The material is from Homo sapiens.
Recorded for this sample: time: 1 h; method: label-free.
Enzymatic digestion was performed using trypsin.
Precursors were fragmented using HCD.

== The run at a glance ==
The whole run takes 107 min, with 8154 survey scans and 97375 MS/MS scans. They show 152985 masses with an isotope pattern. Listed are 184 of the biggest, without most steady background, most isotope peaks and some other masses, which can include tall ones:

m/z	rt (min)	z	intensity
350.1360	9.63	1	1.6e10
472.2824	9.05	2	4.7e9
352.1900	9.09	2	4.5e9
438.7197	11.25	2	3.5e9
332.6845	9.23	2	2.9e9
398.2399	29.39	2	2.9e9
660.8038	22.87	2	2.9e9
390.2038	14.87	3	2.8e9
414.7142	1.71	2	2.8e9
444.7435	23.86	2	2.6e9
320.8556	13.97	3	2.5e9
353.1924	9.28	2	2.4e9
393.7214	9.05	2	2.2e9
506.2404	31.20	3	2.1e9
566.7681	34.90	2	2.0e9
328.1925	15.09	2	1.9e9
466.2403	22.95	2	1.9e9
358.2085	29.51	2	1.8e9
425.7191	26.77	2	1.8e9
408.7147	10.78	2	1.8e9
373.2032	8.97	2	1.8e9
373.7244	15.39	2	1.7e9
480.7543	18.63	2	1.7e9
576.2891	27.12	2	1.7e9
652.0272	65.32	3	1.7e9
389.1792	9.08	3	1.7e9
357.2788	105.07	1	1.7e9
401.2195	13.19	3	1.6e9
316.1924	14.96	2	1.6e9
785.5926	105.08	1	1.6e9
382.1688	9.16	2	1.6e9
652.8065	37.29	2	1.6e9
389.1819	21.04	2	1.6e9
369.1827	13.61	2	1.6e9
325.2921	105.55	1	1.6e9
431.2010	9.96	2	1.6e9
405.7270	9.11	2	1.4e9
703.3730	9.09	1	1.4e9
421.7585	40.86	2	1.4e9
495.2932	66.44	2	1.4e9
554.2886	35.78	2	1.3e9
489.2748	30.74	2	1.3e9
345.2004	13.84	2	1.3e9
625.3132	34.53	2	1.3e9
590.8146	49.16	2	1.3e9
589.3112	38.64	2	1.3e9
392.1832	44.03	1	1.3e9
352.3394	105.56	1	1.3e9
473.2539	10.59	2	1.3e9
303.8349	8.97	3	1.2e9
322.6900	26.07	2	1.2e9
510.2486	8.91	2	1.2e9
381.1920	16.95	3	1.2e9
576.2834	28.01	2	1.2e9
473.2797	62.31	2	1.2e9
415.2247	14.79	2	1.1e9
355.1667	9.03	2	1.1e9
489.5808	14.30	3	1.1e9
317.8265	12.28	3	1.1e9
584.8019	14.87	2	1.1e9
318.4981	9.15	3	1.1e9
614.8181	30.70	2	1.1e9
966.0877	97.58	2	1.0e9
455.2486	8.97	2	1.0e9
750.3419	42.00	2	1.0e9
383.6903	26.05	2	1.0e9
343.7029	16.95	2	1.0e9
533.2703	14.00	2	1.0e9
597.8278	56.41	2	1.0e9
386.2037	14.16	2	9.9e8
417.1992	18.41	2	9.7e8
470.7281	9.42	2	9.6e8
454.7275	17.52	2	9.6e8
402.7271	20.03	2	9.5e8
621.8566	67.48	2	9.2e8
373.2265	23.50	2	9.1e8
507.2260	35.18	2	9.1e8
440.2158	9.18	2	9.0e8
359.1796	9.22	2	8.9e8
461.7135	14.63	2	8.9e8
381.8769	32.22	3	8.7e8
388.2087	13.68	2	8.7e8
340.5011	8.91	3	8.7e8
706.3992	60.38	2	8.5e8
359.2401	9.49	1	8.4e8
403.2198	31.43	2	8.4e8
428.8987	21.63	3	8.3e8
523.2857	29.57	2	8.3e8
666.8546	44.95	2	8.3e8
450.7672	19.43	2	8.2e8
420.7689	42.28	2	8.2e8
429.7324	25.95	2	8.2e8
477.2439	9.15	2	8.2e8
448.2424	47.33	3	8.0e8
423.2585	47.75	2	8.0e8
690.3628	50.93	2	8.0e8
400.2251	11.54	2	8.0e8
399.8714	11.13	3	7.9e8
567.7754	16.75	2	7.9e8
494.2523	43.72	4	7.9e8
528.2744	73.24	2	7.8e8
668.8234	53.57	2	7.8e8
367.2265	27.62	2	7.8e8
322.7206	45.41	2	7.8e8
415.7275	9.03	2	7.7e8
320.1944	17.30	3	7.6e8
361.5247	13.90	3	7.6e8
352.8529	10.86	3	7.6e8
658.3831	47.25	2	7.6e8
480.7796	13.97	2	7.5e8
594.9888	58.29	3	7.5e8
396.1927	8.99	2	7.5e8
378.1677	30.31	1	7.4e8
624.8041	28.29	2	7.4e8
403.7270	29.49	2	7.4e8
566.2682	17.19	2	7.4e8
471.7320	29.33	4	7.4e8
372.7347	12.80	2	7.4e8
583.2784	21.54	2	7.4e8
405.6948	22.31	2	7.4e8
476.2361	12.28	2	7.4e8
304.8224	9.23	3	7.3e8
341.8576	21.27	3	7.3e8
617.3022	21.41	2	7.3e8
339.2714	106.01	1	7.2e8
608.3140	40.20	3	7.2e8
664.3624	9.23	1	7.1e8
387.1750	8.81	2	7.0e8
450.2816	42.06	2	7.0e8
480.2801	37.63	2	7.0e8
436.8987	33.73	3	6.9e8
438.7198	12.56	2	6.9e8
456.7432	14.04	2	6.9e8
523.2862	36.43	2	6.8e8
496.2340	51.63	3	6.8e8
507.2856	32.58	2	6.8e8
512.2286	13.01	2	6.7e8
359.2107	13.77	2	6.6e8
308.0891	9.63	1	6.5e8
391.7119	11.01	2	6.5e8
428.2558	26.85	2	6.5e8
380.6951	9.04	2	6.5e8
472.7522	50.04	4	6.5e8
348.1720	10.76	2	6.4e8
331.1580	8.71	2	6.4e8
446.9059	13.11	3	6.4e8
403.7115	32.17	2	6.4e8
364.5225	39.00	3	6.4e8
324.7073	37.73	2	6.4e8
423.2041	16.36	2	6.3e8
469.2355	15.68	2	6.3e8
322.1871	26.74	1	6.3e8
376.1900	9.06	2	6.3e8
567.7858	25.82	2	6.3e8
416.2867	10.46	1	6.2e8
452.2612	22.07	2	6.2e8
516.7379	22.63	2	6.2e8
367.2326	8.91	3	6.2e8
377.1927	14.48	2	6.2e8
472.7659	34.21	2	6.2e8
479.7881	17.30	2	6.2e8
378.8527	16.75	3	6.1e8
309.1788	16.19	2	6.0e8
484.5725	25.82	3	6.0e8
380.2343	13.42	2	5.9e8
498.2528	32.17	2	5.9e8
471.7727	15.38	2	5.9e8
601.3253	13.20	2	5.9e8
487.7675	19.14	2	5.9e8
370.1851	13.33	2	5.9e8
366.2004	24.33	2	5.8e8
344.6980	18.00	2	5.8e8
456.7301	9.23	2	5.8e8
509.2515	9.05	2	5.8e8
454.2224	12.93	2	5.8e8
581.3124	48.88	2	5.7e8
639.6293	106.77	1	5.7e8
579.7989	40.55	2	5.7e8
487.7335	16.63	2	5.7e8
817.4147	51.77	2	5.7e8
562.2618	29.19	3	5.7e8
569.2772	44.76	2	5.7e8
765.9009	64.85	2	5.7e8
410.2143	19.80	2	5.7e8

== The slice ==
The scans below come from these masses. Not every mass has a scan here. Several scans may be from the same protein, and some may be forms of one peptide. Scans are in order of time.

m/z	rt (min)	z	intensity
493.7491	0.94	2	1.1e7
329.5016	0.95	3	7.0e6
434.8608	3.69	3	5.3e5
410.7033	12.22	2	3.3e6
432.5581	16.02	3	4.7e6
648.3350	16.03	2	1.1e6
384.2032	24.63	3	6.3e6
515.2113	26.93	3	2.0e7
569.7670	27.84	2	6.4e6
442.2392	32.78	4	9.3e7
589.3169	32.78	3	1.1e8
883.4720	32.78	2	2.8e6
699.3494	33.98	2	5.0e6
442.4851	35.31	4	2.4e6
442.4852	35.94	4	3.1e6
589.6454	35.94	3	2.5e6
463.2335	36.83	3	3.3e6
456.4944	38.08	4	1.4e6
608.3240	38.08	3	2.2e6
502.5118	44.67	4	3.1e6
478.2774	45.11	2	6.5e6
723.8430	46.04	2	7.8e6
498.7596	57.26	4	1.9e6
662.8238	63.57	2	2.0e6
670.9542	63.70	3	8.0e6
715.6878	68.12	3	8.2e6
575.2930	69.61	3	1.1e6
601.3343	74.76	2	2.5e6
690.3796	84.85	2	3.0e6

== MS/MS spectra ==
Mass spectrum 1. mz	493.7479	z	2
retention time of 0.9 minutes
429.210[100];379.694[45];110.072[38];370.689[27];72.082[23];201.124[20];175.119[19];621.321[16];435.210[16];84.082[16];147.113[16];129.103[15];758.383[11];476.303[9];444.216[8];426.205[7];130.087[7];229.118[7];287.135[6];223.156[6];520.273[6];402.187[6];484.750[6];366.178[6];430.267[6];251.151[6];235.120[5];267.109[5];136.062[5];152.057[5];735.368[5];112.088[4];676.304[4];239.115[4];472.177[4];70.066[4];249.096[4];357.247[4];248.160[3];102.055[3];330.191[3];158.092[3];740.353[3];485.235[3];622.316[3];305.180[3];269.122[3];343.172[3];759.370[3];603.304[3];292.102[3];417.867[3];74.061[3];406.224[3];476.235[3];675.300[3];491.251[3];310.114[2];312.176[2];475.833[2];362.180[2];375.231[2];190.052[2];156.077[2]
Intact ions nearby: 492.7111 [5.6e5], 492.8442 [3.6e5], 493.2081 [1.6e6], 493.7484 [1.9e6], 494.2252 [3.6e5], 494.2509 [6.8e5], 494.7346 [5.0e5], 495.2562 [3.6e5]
Assignments: 147.113 -> y1 +K, 248.160 -> y2 +T, 305.180 -> y3 +G, 520.273 -> y5 +NT, 621.321 -> y6 +T, 758.383 -> y7 +H, 379.694 -> y7²⁺, 444.216 -> y8²⁺ +E, 229.118 -> b2 +VE, 366.178 -> b3 +H, 129.103 -> y1-H2O, 130.087 -> y1-NH3, 370.689 -> y7-H2O²⁺, 435.210 -> y8-H2O²⁺, 201.124 -> a2, 485.235 -> prec-NH3²⁺, 239.115 -> internal HT, 267.109 -> internal EH, 72.082 -> imm. V, 74.061 -> imm. T, 84.082 -> imm. K-NH3, 102.055 -> imm. E, 110.072 -> imm. H
Candidate sequences:
#1 VEHTNTGTK - 0.99
Protein: Glycogen phosphorylase, liver form (PYGL, P06737)

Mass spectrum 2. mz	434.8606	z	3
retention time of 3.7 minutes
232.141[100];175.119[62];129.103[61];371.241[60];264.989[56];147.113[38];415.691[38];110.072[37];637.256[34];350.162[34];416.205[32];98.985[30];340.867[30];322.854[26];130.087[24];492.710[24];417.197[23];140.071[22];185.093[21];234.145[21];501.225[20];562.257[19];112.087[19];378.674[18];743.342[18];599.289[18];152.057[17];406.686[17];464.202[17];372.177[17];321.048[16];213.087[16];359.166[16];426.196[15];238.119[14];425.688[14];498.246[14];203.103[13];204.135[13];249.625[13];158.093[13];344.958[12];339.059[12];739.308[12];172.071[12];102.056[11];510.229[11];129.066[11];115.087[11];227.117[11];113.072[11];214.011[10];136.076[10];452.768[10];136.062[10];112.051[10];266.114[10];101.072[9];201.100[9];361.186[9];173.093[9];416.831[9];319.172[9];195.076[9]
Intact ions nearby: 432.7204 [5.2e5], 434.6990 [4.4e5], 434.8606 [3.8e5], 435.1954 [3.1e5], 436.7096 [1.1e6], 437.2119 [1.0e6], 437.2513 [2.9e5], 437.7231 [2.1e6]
Assignments: 175.119 -> y1 +R, 232.141 -> y2 +G, 361.186 -> y3 +E, 498.246 -> y4 +H, 249.625 -> y4²⁺, 599.289 -> y5 +T, 743.342 -> y7 +GS, 372.177 -> y7²⁺, 415.691 -> y8²⁺ +S, 501.225 -> y10²⁺ +GN, 158.093 -> y1-NH3, 406.686 -> y8-H2O²⁺, 464.202 -> y9-NH3²⁺, 492.710 -> y10-NH3²⁺, 213.087 -> b2-H2O, 102.056 -> a1, 203.103 -> a2, 110.072 -> imm. H, 112.087 -> imm. R-NH3
Candidate sequences:
#1 ETAGNSGSTHEGR - 0.99
Protein: Spermatogenesis-defective protein 39 homolog (VIPAS39, Q9H9C1)

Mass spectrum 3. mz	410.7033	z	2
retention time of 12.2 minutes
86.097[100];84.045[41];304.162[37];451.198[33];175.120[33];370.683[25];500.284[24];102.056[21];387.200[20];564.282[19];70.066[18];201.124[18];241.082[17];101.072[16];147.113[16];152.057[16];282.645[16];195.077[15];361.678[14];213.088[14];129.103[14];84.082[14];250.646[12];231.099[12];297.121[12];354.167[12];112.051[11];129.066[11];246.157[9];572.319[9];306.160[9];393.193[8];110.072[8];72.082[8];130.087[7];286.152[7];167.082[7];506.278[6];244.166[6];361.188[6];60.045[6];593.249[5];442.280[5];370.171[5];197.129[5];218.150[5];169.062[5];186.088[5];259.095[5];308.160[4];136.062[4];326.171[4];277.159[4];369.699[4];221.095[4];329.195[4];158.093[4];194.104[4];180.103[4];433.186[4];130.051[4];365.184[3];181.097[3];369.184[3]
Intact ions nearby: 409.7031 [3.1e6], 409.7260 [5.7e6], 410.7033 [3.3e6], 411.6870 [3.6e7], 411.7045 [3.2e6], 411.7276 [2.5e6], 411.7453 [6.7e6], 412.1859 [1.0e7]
Assignments: 175.120 -> y1 +R, 246.157 -> y2 +A, 393.193 -> y3 +M(+15.99), 506.278 -> y4 +L, 158.093 -> y1-NH3, 329.195 -> y3-CH4SO, 442.280 -> y4-CH4SO, 169.062 -> b2-H2O, 297.121 -> b3-H2O, 102.056 -> a1, 84.045 -> imm. E-H2O, 86.097 -> imm. L/I, 101.072 -> imm. Q
Candidate sequences:
#1 EGQLM(+15.99)AR - 0.98
Protein: Protein O-glucosyltransferase 3 (POGLUT3, Q7Z4H8)

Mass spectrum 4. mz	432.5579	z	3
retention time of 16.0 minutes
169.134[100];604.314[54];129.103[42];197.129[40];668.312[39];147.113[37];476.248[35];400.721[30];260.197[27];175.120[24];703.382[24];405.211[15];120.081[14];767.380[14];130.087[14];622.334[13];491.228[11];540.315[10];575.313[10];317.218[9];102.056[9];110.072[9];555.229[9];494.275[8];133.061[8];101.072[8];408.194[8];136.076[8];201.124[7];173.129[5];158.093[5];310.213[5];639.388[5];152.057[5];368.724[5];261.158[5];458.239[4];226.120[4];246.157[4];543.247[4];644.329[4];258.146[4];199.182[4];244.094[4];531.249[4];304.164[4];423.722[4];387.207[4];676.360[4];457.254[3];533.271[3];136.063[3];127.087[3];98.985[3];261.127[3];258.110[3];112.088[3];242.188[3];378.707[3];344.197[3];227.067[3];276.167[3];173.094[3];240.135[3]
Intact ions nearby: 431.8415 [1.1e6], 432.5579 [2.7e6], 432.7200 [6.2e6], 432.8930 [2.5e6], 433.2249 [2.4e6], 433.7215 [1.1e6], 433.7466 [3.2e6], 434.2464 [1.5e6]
Assignments: 175.120 -> y1 +R, 304.164 -> y2 +E, 405.211 -> y3 +T, 476.248 -> y4 +A, 575.313 -> y5 +V, 676.360 -> y6 +T, 276.167 -> b2 +FK, 533.271 -> b4 +QE, 158.093 -> y1-NH3, 458.239 -> y4-H2O, 387.207 -> b3-NH3, 101.072 -> imm. Q, 102.056 -> imm. E, 112.088 -> imm. R-NH3, 120.081 -> imm. F
Candidate sequences:
#1 FKQESTVATER - 0.99
Protein: Pinin (PNN, Q9H307)

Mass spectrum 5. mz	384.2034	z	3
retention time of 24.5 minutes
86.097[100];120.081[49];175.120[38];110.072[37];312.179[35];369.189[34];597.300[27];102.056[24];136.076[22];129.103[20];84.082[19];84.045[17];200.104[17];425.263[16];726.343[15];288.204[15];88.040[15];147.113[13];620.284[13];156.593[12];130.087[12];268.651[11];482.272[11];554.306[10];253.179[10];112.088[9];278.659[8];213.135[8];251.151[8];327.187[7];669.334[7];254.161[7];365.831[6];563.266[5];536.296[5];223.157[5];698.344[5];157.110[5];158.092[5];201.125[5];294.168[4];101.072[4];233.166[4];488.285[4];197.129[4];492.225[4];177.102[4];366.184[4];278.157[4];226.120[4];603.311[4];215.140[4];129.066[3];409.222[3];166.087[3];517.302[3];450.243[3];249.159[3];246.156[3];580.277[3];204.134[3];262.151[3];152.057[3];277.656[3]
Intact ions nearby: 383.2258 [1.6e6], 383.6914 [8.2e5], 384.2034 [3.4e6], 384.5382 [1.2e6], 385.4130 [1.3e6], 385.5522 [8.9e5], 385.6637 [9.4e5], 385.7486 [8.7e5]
Assignments: 175.120 -> y1 +R, 312.179 -> y2 +H, 156.593 -> y2²⁺, 425.263 -> y3 +I, 213.135 -> y3²⁺, 554.306 -> y4 +E, 277.656 -> y4²⁺, 669.334 -> y5 +D, 254.161 -> b2 +RP, 369.189 -> b3 +D, 482.272 -> b4 +L, 597.300 -> b5 +D, 726.343 -> b6 +E, 157.110 -> y1-H2O, 158.092 -> y1-NH3, 294.168 -> y2-H2O, 536.296 -> y4-H2O, 268.651 -> y4-H2O²⁺, 580.277 -> b5-NH3, 698.344 -> a6, 223.157 -> internal IH-CO, 251.151 -> internal IH, 84.045 -> imm. E-H2O, 86.097 -> imm. L/I, 88.040 -> imm. D, 102.056 -> imm. E, 110.072 -> imm. H, 112.088 -> imm. R-NH3
Candidate sequences:
#1 RPDLDEIHR - 0.99
Protein: Zinc finger protein 593 (ZNF593, O00488)

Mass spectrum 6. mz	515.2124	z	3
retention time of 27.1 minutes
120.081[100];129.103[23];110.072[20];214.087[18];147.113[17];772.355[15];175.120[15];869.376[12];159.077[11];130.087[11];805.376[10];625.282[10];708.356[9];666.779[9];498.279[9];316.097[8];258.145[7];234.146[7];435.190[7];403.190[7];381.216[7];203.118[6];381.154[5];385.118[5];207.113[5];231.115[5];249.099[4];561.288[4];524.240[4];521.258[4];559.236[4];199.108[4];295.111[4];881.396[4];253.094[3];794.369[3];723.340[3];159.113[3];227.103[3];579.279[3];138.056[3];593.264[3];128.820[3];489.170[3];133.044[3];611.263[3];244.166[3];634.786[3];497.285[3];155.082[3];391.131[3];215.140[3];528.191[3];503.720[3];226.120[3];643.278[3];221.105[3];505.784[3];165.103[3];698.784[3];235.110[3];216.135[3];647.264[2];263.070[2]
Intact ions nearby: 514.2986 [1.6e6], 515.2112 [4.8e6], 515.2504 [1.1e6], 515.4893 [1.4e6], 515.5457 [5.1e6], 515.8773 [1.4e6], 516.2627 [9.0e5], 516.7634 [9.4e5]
Assignments: 147.113 -> y1 +K, 234.146 -> y2 +S, 381.216 -> y3 +F, 643.278 -> y5 +M(+15.99)D, 869.376 -> y7 +PE, 435.190 -> y7²⁺, 503.720 -> y8²⁺ +H, 698.784 -> y11²⁺ +M(+15.99)DQ, 295.111 -> b2 +FM(+15.99), 129.103 -> y1-H2O, 130.087 -> y1-NH3, 216.135 -> y2-H2O, 579.279 -> y5-CH4SO, 805.376 -> y7-CH4SO, 403.190 -> y7-CH4SO²⁺, 559.236 -> y9-NH3²⁺, 666.779 -> y11-CH4SO²⁺, 231.115 -> b2-CH4SO, 611.263 -> b5-CH4SO, 199.108 -> internal PE-CO, 207.113 -> internal FS-CO, 227.103 -> internal PE, 235.110 -> internal FS, 263.070 -> internal M(+15.99)D, 381.154 -> internal DQH, 391.131 -> internal M(+15.99)DQ, 489.170 -> internal PEM(+15.99)D, 528.191 -> internal M(+15.99)DQH, 110.072 -> imm. H, 120.081 -> imm. F
Candidate sequences:
#1 FM(+15.99)DQHPEM(+15.99)DFSK - 0.99
Protein: Nuclear migration protein nudC (NUDC, Q9Y266)

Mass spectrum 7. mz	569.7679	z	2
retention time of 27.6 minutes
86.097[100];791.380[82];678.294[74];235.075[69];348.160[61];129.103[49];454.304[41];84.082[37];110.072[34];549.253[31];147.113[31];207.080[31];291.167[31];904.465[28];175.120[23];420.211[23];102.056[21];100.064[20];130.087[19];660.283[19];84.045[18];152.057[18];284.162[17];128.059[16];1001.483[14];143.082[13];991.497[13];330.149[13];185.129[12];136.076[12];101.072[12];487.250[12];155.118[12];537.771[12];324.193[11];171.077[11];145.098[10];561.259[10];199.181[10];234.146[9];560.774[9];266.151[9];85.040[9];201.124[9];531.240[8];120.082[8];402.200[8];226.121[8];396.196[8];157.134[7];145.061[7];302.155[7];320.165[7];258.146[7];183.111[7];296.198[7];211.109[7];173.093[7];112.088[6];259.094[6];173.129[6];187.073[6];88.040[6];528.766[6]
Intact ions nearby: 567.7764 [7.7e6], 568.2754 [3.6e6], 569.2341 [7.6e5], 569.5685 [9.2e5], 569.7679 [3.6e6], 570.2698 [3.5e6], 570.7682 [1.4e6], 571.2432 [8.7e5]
Assignments: 147.113 -> y1 +K, 234.146 -> y2 +S, 291.167 -> y3 +G, 420.211 -> y4 +E, 549.253 -> y5 +E, 678.294 -> y6 +E, 791.380 -> y7 +I, 396.196 -> y7²⁺, 904.465 -> y8 +L, 991.497 -> y9 +S, 235.075 -> b2 +M(+15.99)S, 348.160 -> b3 +L, 129.103 -> y1-H2O, 130.087 -> y1-NH3, 402.200 -> y4-H2O, 531.240 -> y5-H2O, 660.283 -> y6-H2O, 487.250 -> y9-H2O²⁺, 171.077 -> b2-CH4SO, 284.162 -> b3-CH4SO, 330.149 -> b3-H2O, 207.080 -> a2, 320.165 -> a3, 537.771 -> prec-CH4SO²⁺, 561.259 -> prec-NH3²⁺, 145.061 -> internal GS, 173.129 -> internal SL-CO, 187.073 -> internal EG, 201.124 -> internal SL, 259.094 -> internal EE, 84.045 -> imm. E-H2O, 84.082 -> imm. K-NH3, 86.097 -> imm. L/I, 102.056 -> imm. E
Candidate sequences:
#1 M(+15.99)SLIEEEGSK - 0.99
Protein: Glycogen phosphorylase, liver form (PYGL, P06737)

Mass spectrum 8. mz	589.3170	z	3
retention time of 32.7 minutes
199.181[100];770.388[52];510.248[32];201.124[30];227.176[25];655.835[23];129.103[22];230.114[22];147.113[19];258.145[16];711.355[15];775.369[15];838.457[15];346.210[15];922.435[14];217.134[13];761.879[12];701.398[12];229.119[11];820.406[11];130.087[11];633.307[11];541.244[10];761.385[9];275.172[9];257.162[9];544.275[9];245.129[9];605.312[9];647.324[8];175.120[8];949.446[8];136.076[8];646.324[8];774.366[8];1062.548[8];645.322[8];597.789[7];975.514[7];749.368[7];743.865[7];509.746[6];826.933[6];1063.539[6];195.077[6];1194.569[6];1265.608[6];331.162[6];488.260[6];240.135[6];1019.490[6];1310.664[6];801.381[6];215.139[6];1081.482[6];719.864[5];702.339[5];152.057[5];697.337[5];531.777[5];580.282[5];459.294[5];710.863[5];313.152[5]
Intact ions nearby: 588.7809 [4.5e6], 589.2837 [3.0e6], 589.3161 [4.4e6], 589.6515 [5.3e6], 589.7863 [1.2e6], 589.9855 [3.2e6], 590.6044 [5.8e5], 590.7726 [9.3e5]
Assignments: 147.113 -> y1 +K, 275.172 -> y2 +Q, 346.210 -> y3 +A, 459.294 -> y4 +L, 701.398 -> y6 +NQ, 838.457 -> y7 +H, 975.514 -> y8 +H, 488.260 -> y8²⁺, 1062.548 -> y9 +S, 531.777 -> y9²⁺, 605.312 -> y10²⁺ +F, 1310.664 -> y11 +T, 655.835 -> y11²⁺, 719.864 -> y12²⁺ +Q, 770.388 -> y13²⁺ +T, 826.933 -> y14²⁺ +I, 227.176 -> b2 +LI, 129.103 -> y1-H2O, 130.087 -> y1-NH3, 257.162 -> y2-H2O, 258.145 -> y2-NH3, 647.324 -> y11-NH3²⁺, 711.355 -> y12-NH3²⁺, 761.385 -> y13-H2O²⁺, 761.879 -> y13-NH3²⁺, 645.322 -> b11-H2O²⁺, 199.181 -> a2, 215.139 -> internal IT, 230.114 -> internal TQ, 313.152 -> internal TQT-H2O, 331.162 -> internal TQT
Candidate sequences:
#1 LITQTFSHHNQLAQK - 0.99
Protein: Nuclear migration protein nudC (NUDC, Q9Y266)

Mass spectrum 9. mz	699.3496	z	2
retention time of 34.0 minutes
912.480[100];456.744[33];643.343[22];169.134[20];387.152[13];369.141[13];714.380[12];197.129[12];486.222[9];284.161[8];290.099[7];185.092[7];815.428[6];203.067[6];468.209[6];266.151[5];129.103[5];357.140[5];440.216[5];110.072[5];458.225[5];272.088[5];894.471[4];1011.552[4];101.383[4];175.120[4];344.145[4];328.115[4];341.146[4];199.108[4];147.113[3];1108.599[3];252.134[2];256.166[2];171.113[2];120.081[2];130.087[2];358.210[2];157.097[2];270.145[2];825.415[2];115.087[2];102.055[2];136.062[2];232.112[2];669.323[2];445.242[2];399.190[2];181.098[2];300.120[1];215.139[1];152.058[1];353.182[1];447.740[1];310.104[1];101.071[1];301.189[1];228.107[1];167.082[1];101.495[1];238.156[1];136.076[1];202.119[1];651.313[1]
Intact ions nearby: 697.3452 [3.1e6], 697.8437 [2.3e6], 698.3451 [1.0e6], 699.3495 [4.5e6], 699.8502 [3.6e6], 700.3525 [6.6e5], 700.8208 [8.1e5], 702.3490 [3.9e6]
Assignments: 147.113 -> y1 +K, 301.189 -> y3 +GP, 358.210 -> y4 +G, 445.242 -> y5 +S, 643.343 -> y7 +PT, 714.380 -> y8 +A, 815.428 -> y9 +T, 912.480 -> y10 +P, 456.744 -> y10²⁺, 1011.552 -> y11 +V, 1108.599 -> y12 +P, 203.067 -> b2 +SD, 290.099 -> b3 +S, 387.152 -> b4 +P, 486.222 -> b5 +V, 129.103 -> y1-H2O, 130.087 -> y1-NH3, 284.161 -> y3-NH3, 894.471 -> y10-H2O, 447.740 -> y10-H2O²⁺, 272.088 -> b3-H2O, 369.141 -> b4-H2O, 468.209 -> b5-H2O, 458.225 -> a5, 157.097 -> internal SP-CO, 167.082 -> internal SP-H2O, 169.134 -> internal PV-CO, 171.113 -> internal PT-CO, 181.098 -> internal PT-H2O, 185.092 -> internal SP, 197.129 -> internal PV, 199.108 -> internal PT, 252.134 -> internal PTA-H2O, 270.145 -> internal PTA, 300.120 -> internal DSP, 399.190 -> internal DSPV
Candidate sequences:
#1 SDSPVPTAPTSGGPK - 0.99
Protein: N(6)-adenosine-methyltransferase catalytic subunit METTL3 (METTL3, Q86U44)

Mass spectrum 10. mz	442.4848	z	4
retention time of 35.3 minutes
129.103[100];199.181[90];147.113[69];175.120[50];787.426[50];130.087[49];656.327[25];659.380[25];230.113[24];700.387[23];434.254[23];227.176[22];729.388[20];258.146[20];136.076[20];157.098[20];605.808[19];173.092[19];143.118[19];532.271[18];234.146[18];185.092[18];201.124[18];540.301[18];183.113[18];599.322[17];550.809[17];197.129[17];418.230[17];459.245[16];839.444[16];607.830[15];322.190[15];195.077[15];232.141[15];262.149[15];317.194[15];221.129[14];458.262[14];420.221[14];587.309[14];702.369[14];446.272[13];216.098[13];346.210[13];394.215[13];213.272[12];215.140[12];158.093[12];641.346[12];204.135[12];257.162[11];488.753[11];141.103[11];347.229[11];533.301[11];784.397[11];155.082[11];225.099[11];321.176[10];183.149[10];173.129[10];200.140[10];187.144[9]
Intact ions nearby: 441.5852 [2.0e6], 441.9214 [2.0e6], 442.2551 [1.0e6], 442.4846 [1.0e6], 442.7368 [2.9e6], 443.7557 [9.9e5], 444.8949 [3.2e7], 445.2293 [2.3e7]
Relative to scan 8, the neutral mass is about 0.98 Da heavier. Shared peaks include that scan's b2, y1 and y3. Moved by the same mass, divided by the ion's charge: that scan's y7 to 839.444, y8²⁺ to 488.753, y9²⁺ to 532.271, y10²⁺ to 605.808, y11²⁺ to 656.327.
Assignments: 147.113 -> y1 +K, 346.210 -> y3 +AQ, 839.444 -> y7, 420.221 -> y7²⁺, 488.753 -> y8²⁺ +H, 532.271 -> y9²⁺ +S, 605.808 -> y10²⁺ +F, 656.327 -> y11²⁺ +T, 227.176 -> b2 +LI, 129.103 -> y1-H2O, 130.087 -> y1-NH3, 257.162 -> y2-H2O, 258.146 -> y2-NH3, 540.301 -> b5-NH3, 199.181 -> a2
Candidate sequences:
#1 LITQTFSHHN(+0.98)QLAQK - 0.70
#2 LITQTFSHHNQ(+0.98)LAQK - 0.25
Too few site-determining ions to place the modification firmly.
Protein: Nuclear migration protein nudC (NUDC, Q9Y266)

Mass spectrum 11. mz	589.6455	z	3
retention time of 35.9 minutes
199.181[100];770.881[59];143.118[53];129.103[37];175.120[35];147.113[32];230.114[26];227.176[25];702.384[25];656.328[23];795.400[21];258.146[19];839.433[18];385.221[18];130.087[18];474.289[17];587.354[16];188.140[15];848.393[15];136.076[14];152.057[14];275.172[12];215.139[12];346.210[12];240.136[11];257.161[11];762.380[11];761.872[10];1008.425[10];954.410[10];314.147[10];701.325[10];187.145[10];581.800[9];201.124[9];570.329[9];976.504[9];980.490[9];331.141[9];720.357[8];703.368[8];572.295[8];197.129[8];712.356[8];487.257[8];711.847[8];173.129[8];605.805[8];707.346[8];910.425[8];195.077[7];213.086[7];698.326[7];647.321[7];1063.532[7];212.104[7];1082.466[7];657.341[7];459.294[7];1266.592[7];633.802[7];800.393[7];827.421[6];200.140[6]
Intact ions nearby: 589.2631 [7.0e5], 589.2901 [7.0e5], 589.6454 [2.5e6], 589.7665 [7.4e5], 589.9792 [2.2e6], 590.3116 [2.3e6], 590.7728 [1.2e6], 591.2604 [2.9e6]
Against scan 8, this peptide measures about 0.99 Da heavier. The peaks in common include that scan's b2, y1, y2, y3 and y4. Moved by the same mass, divided by the ion's charge: that scan's y6 to 702.384, y7 to 839.433, y8 to 976.504, y9 to 1063.532, y10²⁺ to 605.805.
Assignments: 147.113 -> y1 +K, 275.172 -> y2 +Q, 346.210 -> y3 +A, 459.294 -> y4 +L, 587.354 -> y5 +Q, 702.384 -> y6 +N(+0.98), 839.433 -> y7 +H, 976.504 -> y8 +H, 1063.532 -> y9 +S, 605.805 -> y10²⁺ +F, 656.328 -> y11²⁺ +T, 720.357 -> y12²⁺ +Q, 770.881 -> y13²⁺ +T, 827.421 -> y14²⁺ +I, 227.176 -> b2 +LI, 129.103 -> y1-H2O, 130.087 -> y1-NH3, 257.161 -> y2-H2O, 258.146 -> y2-NH3, 570.329 -> y5-NH3, 647.321 -> y11-H2O²⁺, 711.847 -> y12-NH3²⁺, 761.872 -> y13-H2O²⁺, 199.181 -> a2, 187.145 -> internal IT-CO, 197.129 -> internal IT-H2O, 212.104 -> internal TQ-H2O, 215.139 -> internal IT, 230.114 -> internal TQ, 762.380 -> y13-H2O²⁺ 13C
Candidate sequences:
#1 LITQTFSHHN(+0.98)QLAQK - 0.98
Protein: Nuclear migration protein nudC (NUDC, Q9Y266)

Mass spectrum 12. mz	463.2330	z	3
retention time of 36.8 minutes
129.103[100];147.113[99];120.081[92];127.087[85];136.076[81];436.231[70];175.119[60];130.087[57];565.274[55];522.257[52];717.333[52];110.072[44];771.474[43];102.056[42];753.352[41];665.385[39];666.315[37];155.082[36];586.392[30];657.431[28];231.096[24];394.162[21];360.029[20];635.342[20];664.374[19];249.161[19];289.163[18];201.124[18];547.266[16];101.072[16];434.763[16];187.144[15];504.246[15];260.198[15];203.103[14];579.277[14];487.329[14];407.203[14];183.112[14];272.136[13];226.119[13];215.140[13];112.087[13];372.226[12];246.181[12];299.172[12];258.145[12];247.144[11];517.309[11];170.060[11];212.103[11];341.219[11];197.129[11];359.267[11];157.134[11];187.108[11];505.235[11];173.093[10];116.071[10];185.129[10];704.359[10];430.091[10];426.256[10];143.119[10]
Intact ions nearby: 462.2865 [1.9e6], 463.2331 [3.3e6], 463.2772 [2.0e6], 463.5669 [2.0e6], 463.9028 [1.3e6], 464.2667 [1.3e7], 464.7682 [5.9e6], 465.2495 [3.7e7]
Assignments: 175.119 -> y1 +R, 289.163 -> y2 +N, 436.231 -> y3 +F, 565.274 -> y4 +E, 753.352 -> y6 +ST, 522.257 -> b4, 635.342 -> b5 +I, 272.136 -> y2-NH3, 547.266 -> y4-H2O, 504.246 -> b4-H2O, 505.235 -> b4-NH3, 704.359 -> b6-H2O, 394.162 -> internal TEY, 102.056 -> imm. E, 112.087 -> imm. R-NH3, 120.081 -> imm. F, 136.076 -> imm. Y
Candidate sequences:
#1 KTEYISTEFNR - 0.99
Protein: RNA polymerase II-associated factor 1 homolog (PAF1, Q8N7H5)
Looks chimeric with: GPNAVQLVK, charge 2, m/z 463.28; its peaks: 147.113 -> y1, 155.082 -> b2, 246.181 -> y2, 359.267 -> y3, 586.392 -> y5, 657.431 -> y6, 771.474 -> y7

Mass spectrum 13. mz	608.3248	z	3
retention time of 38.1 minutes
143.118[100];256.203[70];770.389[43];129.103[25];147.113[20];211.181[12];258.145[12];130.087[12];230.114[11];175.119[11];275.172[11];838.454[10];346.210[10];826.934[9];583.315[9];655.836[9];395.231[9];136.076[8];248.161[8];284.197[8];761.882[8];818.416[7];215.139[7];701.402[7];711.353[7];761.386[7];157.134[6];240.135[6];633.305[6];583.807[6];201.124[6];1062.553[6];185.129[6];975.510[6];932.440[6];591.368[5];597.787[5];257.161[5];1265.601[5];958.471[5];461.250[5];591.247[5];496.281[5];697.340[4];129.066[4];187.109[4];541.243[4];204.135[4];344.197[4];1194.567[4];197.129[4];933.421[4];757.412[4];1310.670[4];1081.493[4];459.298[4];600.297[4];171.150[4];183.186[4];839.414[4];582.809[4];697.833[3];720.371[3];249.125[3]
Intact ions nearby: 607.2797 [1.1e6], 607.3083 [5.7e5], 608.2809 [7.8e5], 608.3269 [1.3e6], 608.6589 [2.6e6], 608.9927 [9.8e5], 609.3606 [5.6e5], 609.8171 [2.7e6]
Against scan 8, the neutral mass is about 57.02 Da heavier. The peaks in common include that scan's y6, y7, y8, y9, y11, y11²⁺, y13²⁺ and y14²⁺. Moved by the same mass: that scan's b2 to 284.197.
Assignments: 147.113 -> y1 +K, 275.172 -> y2 +Q, 346.210 -> y3 +A, 459.298 -> y4 +L, 701.402 -> y6 +NQ, 838.454 -> y7 +H, 975.510 -> y8 +H, 1062.553 -> y9 +S, 1310.670 -> y11 +TF, 655.836 -> y11²⁺, 770.389 -> y13²⁺ +TQ, 826.934 -> y14²⁺ +I, 284.197 -> b2 +(+57.02)-LI, 129.103 -> y1-H2O, 130.087 -> y1-NH3, 257.161 -> y2-H2O, 258.145 -> y2-NH3, 711.353 -> y12-NH3²⁺, 761.386 -> y13-H2O²⁺, 761.882 -> y13-NH3²⁺, 818.416 -> y14-NH3²⁺, 496.281 -> b4-NH3, 143.118 -> a1, 256.203 -> a2, 157.134 -> internal LA-CO, 185.129 -> internal LA, 197.129 -> internal IT-H2O, 215.139 -> internal IT, 230.114 -> internal TQ, 249.125 -> internal TF
Candidate sequences:
#1 (+57.02)-LITQTFSHHNQLAQK - 0.85
#2 anything else - 0.15
Protein: Nuclear migration protein nudC (NUDC, Q9Y266)

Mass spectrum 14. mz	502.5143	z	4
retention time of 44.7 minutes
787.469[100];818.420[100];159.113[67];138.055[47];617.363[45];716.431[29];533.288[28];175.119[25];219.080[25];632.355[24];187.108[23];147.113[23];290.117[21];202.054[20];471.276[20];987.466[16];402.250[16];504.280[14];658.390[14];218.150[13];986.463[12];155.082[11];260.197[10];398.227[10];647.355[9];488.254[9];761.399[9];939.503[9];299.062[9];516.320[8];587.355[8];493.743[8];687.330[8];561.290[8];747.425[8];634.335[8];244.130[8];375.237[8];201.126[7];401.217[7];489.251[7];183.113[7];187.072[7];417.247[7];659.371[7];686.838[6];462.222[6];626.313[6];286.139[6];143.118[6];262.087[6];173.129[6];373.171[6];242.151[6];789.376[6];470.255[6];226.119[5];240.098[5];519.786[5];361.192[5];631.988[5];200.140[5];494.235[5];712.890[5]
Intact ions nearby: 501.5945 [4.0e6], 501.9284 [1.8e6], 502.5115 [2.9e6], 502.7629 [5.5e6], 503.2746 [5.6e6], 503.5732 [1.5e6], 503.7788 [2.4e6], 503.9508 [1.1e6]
Assignments: 147.113 -> y1 +K, 218.150 -> y2 +A, 159.113 -> y3²⁺ +V, 587.355 -> y6 +VNG, 658.390 -> y7 +A, 398.227 -> y8²⁺ +H, 939.503 -> y10 +GS, 470.255 -> y10²⁺, 519.786 -> y11²⁺ +V, 712.890 -> y14²⁺ +LC(+57.02)I, 631.988 -> y18³⁺, 201.126 -> y2-NH3, 632.355 -> b6-CH4SO, 200.140 -> a2
Candidate sequences:
#1 INM(+15.99)AHLC(+57.02)IVGSHAVNGVAK - 0.99
Protein: Glycogen phosphorylase, liver form (PYGL, P06737)

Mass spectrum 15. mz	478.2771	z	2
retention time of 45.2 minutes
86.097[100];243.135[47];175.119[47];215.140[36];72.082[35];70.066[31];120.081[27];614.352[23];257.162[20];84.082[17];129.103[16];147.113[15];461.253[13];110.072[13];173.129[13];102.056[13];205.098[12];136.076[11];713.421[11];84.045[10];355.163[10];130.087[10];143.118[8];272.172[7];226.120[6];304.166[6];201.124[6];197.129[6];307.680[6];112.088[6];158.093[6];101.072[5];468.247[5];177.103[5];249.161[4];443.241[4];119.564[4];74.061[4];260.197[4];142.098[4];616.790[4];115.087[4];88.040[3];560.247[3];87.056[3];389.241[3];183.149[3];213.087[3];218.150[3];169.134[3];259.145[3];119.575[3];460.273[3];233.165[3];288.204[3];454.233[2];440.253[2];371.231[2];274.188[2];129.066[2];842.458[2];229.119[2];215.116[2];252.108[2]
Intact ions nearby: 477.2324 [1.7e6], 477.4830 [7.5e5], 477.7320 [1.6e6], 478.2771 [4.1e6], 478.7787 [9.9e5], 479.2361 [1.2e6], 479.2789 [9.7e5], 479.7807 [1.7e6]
Assignments: 147.113 -> y1 +K, 260.197 -> y2 +I, 389.241 -> y3 +E, 614.352 -> y5 +PQ, 307.680 -> y5²⁺, 713.421 -> y6 +V, 842.458 -> y7 +E, 243.135 -> b2 +LE, 129.103 -> y1-H2O, 130.087 -> y1-NH3, 371.231 -> y3-H2O, 215.140 -> a2, 169.134 -> internal VP-CO, 197.129 -> internal VP, 201.124 -> internal EV-CO, 226.120 -> internal PQ, 229.119 -> internal EV, 355.163 -> internal PQE, 454.233 -> internal EVPQ, 468.247 -> internal PQEI, 70.066 -> imm. P, 72.082 -> imm. V, 84.045 -> imm. E-H2O, 84.082 -> imm. K-NH3, 86.097 -> imm. L/I, 101.072 -> imm. Q, 102.056 -> imm. E
Candidate sequences:
#1 LEVPQEIK - 0.99
Protein: Methylenetetrahydrofolate reductase (NADPH) (MTHFR, P42898)

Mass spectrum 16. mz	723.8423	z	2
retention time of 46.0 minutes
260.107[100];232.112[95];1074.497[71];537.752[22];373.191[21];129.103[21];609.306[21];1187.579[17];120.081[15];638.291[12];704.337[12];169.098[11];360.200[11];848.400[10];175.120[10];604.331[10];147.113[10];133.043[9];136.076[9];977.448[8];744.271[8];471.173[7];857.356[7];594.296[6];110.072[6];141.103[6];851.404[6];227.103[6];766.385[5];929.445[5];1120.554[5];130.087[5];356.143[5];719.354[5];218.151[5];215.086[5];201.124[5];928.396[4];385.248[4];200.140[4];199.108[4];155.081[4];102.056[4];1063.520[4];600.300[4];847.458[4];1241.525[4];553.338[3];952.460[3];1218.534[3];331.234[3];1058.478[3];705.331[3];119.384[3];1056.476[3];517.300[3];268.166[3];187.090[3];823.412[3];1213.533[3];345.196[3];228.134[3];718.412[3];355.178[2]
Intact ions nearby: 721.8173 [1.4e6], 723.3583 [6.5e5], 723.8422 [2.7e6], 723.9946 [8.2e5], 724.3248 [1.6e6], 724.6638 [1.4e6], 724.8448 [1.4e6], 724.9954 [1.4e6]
Assignments: 147.113 -> y1 +K, 218.151 -> y2 +A, 331.234 -> y3 +L, 517.300 -> y5 +GE, 604.331 -> y6 +S, 719.354 -> y7 +D, 848.400 -> y8 +E, 977.448 -> y9 +E, 1074.497 -> y10 +P, 537.752 -> y10²⁺, 1187.579 -> y11 +L, 594.296 -> y11²⁺, 260.107 -> b2 +C(+57.02)V, 373.191 -> b3 +L, 129.103 -> y1-H2O, 130.087 -> y1-NH3, 200.140 -> y2-H2O, 201.124 -> y2-NH3, 355.178 -> b3-H2O, 133.043 -> a1, 232.112 -> a2, 345.196 -> a3, 199.108 -> internal PE-CO, 227.103 -> internal PE, 356.143 -> internal PEE, 471.173 -> internal PEED, 102.056 -> imm. E
Candidate sequences:
#1 C(+57.02)VLPEEDSGELAK - 0.99
Protein: Serine-threonine kinase receptor-associated protein (STRAP, Q9Y3F4)

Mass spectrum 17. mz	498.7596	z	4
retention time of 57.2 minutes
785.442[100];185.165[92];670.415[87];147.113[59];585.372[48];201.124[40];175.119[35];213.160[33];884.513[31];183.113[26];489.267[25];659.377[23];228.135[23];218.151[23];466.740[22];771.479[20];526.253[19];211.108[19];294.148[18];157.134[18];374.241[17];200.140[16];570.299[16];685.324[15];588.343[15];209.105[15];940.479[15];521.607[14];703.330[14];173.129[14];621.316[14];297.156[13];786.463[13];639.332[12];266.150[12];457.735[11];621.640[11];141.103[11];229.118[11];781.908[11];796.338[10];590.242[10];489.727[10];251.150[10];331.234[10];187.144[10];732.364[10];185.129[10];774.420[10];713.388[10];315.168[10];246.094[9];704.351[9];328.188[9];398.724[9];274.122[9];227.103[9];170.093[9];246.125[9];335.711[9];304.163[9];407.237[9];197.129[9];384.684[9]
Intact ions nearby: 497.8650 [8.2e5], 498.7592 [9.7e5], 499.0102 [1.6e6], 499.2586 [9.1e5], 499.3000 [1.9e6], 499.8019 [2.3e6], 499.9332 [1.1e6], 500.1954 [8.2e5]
Assignments: 147.113 -> y1 +K, 218.151 -> y2 +A, 374.241 -> y4 +GV, 489.267 -> y5 +N(+0.98), 588.343 -> y6 +V, 659.377 -> y7 +A, 398.724 -> y8²⁺ +H, 266.150 -> y8³⁺, 940.479 -> y10 +GS, 713.388 -> y14²⁺, 781.908 -> y15²⁺ +H, 521.607 -> y15³⁺, 228.135 -> b2 +IN, 201.124 -> y2-NH3, 211.108 -> b2-NH3, 200.140 -> a2
Candidate sequences:
#1 INMAHLC(+57.02)IVGSHAVN(+0.98)GVAK - 0.99
Protein: Glycogen phosphorylase, liver form (PYGL, P06737)

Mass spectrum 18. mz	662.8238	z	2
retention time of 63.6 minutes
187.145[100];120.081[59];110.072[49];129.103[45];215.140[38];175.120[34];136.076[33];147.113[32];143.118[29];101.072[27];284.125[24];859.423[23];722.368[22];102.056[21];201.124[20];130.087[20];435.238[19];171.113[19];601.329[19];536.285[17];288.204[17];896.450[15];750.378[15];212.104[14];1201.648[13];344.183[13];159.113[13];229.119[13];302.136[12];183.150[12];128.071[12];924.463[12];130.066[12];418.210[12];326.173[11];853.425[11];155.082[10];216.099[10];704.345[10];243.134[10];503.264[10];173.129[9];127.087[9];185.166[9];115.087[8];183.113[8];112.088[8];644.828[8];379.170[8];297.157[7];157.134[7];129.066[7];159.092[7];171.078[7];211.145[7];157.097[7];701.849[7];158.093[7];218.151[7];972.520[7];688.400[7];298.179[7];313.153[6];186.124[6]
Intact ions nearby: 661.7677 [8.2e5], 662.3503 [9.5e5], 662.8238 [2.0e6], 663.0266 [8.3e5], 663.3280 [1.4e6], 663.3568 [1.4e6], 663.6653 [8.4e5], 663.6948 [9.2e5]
Assignments: no assignments
Candidate sequences: none found

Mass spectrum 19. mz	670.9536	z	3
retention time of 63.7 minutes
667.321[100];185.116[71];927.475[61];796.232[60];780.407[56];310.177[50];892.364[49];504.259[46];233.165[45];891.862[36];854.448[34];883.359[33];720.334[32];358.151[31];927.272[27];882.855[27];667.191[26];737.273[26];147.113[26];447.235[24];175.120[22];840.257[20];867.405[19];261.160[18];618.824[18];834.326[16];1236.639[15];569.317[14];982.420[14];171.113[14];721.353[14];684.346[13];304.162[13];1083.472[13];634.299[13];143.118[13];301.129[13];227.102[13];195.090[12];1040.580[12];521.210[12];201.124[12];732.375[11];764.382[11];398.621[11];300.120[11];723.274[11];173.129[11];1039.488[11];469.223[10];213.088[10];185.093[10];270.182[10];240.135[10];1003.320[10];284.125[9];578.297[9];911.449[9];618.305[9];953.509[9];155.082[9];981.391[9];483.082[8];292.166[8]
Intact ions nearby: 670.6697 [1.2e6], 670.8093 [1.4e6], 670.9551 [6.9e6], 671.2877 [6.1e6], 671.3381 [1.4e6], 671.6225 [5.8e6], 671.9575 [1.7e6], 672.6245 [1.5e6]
Assignments: no assignments
Candidate sequences: unassigned

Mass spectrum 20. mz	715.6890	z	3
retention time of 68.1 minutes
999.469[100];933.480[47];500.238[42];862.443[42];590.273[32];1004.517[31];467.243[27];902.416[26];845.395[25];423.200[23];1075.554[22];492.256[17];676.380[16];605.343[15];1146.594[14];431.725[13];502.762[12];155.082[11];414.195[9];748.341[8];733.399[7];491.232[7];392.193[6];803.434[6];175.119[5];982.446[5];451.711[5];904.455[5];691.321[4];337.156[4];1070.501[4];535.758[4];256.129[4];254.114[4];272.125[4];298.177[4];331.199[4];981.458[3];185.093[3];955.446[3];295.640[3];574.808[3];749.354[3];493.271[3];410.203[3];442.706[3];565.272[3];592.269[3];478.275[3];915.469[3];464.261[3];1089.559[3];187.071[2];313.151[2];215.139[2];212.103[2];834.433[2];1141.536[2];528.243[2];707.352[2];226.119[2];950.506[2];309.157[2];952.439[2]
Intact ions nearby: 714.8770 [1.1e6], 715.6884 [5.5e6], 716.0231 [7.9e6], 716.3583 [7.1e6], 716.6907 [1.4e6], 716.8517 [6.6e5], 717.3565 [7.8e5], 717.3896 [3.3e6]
Assignments: 175.119 -> y1 +R, 590.273 -> y5, 295.640 -> y5²⁺, 691.321 -> y6 +T, 748.341 -> y7 +G, 845.395 -> y8 +P, 423.200 -> y8²⁺, 902.416 -> y9 +G, 451.711 -> y9²⁺, 999.469 -> y10 +P, 500.238 -> y10²⁺, 1070.501 -> y11 +A, 535.758 -> y11²⁺, 1141.536 -> y12 +A, 185.093 -> b2 +(+42.01)-AA, 298.177 -> b3 +L, 492.256 -> b5 +GH, 605.343 -> b6 +L, 676.380 -> b7 +A, 733.399 -> b8 +G, 862.443 -> b9 +E, 431.725 -> b9²⁺, 933.480 -> b10 +A, 467.243 -> b10²⁺, 1004.517 -> b11 +A, 502.762 -> b11²⁺, 1075.554 -> b12 +A, 1146.594 -> b13 +A, 337.156 -> y6-H2O²⁺, 414.195 -> y8-H2O²⁺, 442.706 -> y9-H2O²⁺, 981.458 -> y10-H2O, 982.446 -> y10-NH3, 491.232 -> y10-H2O²⁺, 915.469 -> b10-H2O, 464.261 -> a5, 155.082 -> internal PG, 187.071 -> internal GE, 212.103 -> internal GPG, 226.119 -> internal APG, 254.114 -> internal EAA-H2O, 256.129 -> internal PGT, 272.125 -> internal EAA, 309.157 -> internal PGPG, 313.151 -> internal GPGT, 410.203 -> internal PGPGT
Candidate sequences:
#1 (+42.01)-AALGHLAGEAAAAPGPGTPC(+57.02)ASR - 0.99
Protein: UPF0488 protein C8orf33 (C8orf33, Q9H7E9)

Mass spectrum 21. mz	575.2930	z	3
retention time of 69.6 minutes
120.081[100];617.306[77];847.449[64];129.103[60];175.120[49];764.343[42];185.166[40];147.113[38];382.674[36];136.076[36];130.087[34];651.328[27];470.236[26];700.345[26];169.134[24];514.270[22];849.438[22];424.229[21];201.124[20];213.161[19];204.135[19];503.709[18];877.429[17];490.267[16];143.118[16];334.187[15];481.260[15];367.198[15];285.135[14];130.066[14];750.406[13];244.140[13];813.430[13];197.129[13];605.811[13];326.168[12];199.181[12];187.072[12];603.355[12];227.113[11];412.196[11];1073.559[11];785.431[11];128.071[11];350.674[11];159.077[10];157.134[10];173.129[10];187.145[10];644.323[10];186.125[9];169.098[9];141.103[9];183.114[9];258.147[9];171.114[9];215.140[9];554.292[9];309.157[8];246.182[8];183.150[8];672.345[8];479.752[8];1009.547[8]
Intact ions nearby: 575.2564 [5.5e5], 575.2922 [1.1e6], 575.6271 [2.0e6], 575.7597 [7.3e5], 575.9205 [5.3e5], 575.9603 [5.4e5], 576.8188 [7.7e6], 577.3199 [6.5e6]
Assignments: 147.113 -> y1 +K, 204.135 -> y2 +G, 367.198 -> y3 +Y, 514.270 -> y4 +F, 651.328 -> y5 +H, 326.168 -> y5²⁺, 750.406 -> y6 +V, 847.449 -> y7 +P, 424.229 -> y7²⁺, 554.292 -> y9²⁺ +M(+15.99)L, 244.140 -> b2 +SR, 470.236 -> b4 +PE, 617.306 -> b5 +F, 309.157 -> b5²⁺, 764.343 -> b6 +M(+15.99), 382.674 -> b6²⁺, 877.429 -> b7 +L, 1073.559 -> b9 +PV, 605.811 -> b10²⁺ +H, 129.103 -> y1-H2O, 130.087 -> y1-NH3, 186.125 -> y2-H2O, 227.113 -> b2-NH3, 700.345 -> b6-CH4SO, 813.430 -> b7-CH4SO, 1009.547 -> b9-CH4SO, 849.438 -> a7, 169.134 -> internal PV-CO, 197.129 -> internal PV, 285.135 -> internal HF, 334.187 -> internal PVH, 481.260 -> internal PVHF, 644.323 -> internal PVHFY, 120.081 -> imm. F, 136.076 -> imm. Y
Candidate sequences:
#1 SRPEFM(+15.99)LPVHFYGK - 0.99
Protein: Glycogen phosphorylase, liver form (PYGL, P06737)

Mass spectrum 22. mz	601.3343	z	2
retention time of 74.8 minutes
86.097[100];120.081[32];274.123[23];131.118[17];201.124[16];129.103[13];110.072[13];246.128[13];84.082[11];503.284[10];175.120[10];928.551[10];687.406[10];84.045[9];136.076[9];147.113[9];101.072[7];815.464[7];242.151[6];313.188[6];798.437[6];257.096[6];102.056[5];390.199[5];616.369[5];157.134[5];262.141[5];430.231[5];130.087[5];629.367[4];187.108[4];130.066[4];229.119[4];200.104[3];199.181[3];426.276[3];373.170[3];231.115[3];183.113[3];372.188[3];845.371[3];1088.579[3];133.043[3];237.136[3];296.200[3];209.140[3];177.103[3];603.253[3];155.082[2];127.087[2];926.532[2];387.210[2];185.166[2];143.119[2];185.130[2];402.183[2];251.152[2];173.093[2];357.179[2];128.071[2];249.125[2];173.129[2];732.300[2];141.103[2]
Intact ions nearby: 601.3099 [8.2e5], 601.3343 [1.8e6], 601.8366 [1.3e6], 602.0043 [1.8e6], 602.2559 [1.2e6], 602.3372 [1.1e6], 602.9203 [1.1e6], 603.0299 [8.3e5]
Assignments: 147.113 -> y1 +K, 262.141 -> y2 +D, 390.199 -> y3 +Q, 503.284 -> y4 +L, 616.369 -> y5 +I, 687.406 -> y6 +A, 815.464 -> y7 +Q, 928.551 -> y8 +I, 1088.579 -> y9 +C(+57.02), 274.123 -> b2 +IC(+57.02), 387.210 -> b3 +I, 129.103 -> y1-H2O, 130.087 -> y1-NH3, 372.188 -> y3-H2O, 373.170 -> y3-NH3, 798.437 -> y7-NH3, 246.128 -> a2, 157.134 -> internal AI-CO, 185.130 -> internal AI, 200.104 -> internal QA, 242.151 -> internal IQ, 313.188 -> internal IQA, 357.179 -> internal LQD, 402.183 -> internal C(+57.02)IQ, 84.045 -> imm. Q-NH3, 84.082 -> imm. K-NH3, 86.097 -> imm. L/I, 101.072 -> imm. Q, 133.043 -> imm. C(cam)
Candidate sequences:
#1 IC(+57.02)IQAILQDK - 0.99
Protein: Transmembrane protein 214 (TMEM214, Q6NUQ4)

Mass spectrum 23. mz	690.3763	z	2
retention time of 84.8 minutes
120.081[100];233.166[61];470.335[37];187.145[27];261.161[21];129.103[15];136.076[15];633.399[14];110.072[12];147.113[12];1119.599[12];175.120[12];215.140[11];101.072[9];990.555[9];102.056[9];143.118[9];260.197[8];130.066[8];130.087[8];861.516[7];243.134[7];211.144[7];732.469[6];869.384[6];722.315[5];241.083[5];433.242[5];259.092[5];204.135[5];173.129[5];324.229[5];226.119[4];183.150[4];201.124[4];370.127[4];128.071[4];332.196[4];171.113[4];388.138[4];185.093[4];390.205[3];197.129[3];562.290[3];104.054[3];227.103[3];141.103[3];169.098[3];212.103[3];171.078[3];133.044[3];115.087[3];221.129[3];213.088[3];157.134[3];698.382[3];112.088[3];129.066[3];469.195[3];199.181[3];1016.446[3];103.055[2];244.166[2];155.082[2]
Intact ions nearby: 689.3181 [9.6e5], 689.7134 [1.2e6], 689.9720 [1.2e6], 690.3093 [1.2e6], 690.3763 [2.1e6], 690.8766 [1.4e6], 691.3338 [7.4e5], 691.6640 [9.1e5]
Assignments: 147.113 -> y1 +K, 260.197 -> y2 +L, 470.335 -> y4 +PL, 633.399 -> y5 +Y, 732.469 -> y6 +V, 861.516 -> y7 +E, 990.555 -> y8 +E, 1119.599 -> y9 +E, 261.161 -> b2 +FL, 390.205 -> b3 +E, 129.103 -> y1-H2O, 130.087 -> y1-NH3, 233.166 -> a2, 183.150 -> internal PL-CO, 211.144 -> internal PL, 215.140 -> internal LE-CO, 241.083 -> internal EE-H2O, 243.134 -> internal LE, 259.092 -> internal EE, 324.229 -> internal PLL, 370.127 -> internal EEE-H2O, 388.138 -> internal EEE, 102.056 -> imm. E, 120.081 -> imm. F, 136.076 -> imm. Y
Candidate sequences:
#1 FLEEEVYPLLK - 0.99
Protein: Adenylosuccinate lyase (ADSL, P30566)

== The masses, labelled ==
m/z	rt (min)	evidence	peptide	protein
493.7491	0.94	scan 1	VEHTNTGTK	PYGL
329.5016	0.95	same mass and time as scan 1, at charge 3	VEHTNTGTK	PYGL
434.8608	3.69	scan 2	ETAGNSGSTHEGR	VIPAS39
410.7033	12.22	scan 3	EGQLM(+15.99)AR	POGLUT3
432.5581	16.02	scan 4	FKQESTVATER	PNN
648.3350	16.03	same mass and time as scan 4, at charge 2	FKQESTVATER	PNN
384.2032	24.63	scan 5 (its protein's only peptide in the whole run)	RPDLDEIHR	ZNF593 (rests on one peptide)
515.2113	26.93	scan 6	FM(+15.99)DQHPEM(+15.99)DFSK	NUDC
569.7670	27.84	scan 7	M(+15.99)SLIEEEGSK	PYGL
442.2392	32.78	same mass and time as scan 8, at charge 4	LITQTFSHHNQLAQK	NUDC
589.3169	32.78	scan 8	LITQTFSHHNQLAQK	NUDC
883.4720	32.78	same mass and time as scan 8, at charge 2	LITQTFSHHNQLAQK	NUDC
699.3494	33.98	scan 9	SDSPVPTAPTSGGPK	METTL3
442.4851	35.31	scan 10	LITQTFSHHN(+0.98)QLAQK (site uncertain)	NUDC
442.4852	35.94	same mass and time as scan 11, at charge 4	LITQTFSHHN(+0.98)QLAQK	NUDC
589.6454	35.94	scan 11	LITQTFSHHN(+0.98)QLAQK	NUDC
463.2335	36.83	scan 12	KTEYISTEFNR	PAF1
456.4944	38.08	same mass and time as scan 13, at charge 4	(+57.02)-LITQTFSHHNQLAQK	NUDC
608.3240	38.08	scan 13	(+57.02)-LITQTFSHHNQLAQK	NUDC
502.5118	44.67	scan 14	INM(+15.99)AHLC(+57.02)IVGSHAVNGVAK	PYGL
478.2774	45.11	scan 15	LEVPQEIK	MTHFR
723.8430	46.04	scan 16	C(+57.02)VLPEEDSGELAK	STRAP
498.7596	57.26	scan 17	INMAHLC(+57.02)IVGSHAVN(+0.98)GVAK	PYGL
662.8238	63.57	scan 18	unknown	-
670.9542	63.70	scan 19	unknown	-
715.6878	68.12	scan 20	(+42.01)-AALGHLAGEAAAAPGPGTPC(+57.02)ASR	C8orf33
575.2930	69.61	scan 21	SRPEFM(+15.99)LPVHFYGK	PYGL
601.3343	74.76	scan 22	IC(+57.02)IQAILQDK	TMEM214
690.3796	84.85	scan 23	FLEEEVYPLLK	ADSL

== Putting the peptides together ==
- Scans 1, 7, 14, 17 and 21: 4 peptides of Glycogen phosphorylase, liver form (PYGL, P06737). These scans cover residues 193-215, 429-438 and 440-458 of its 847 residues.
- Scans 6, 8, 10, 11 and 13: 2 peptides of Nuclear migration protein nudC (NUDC, Q9Y266). These scans cover residues 54-68 and 316-327 of its 331 residues.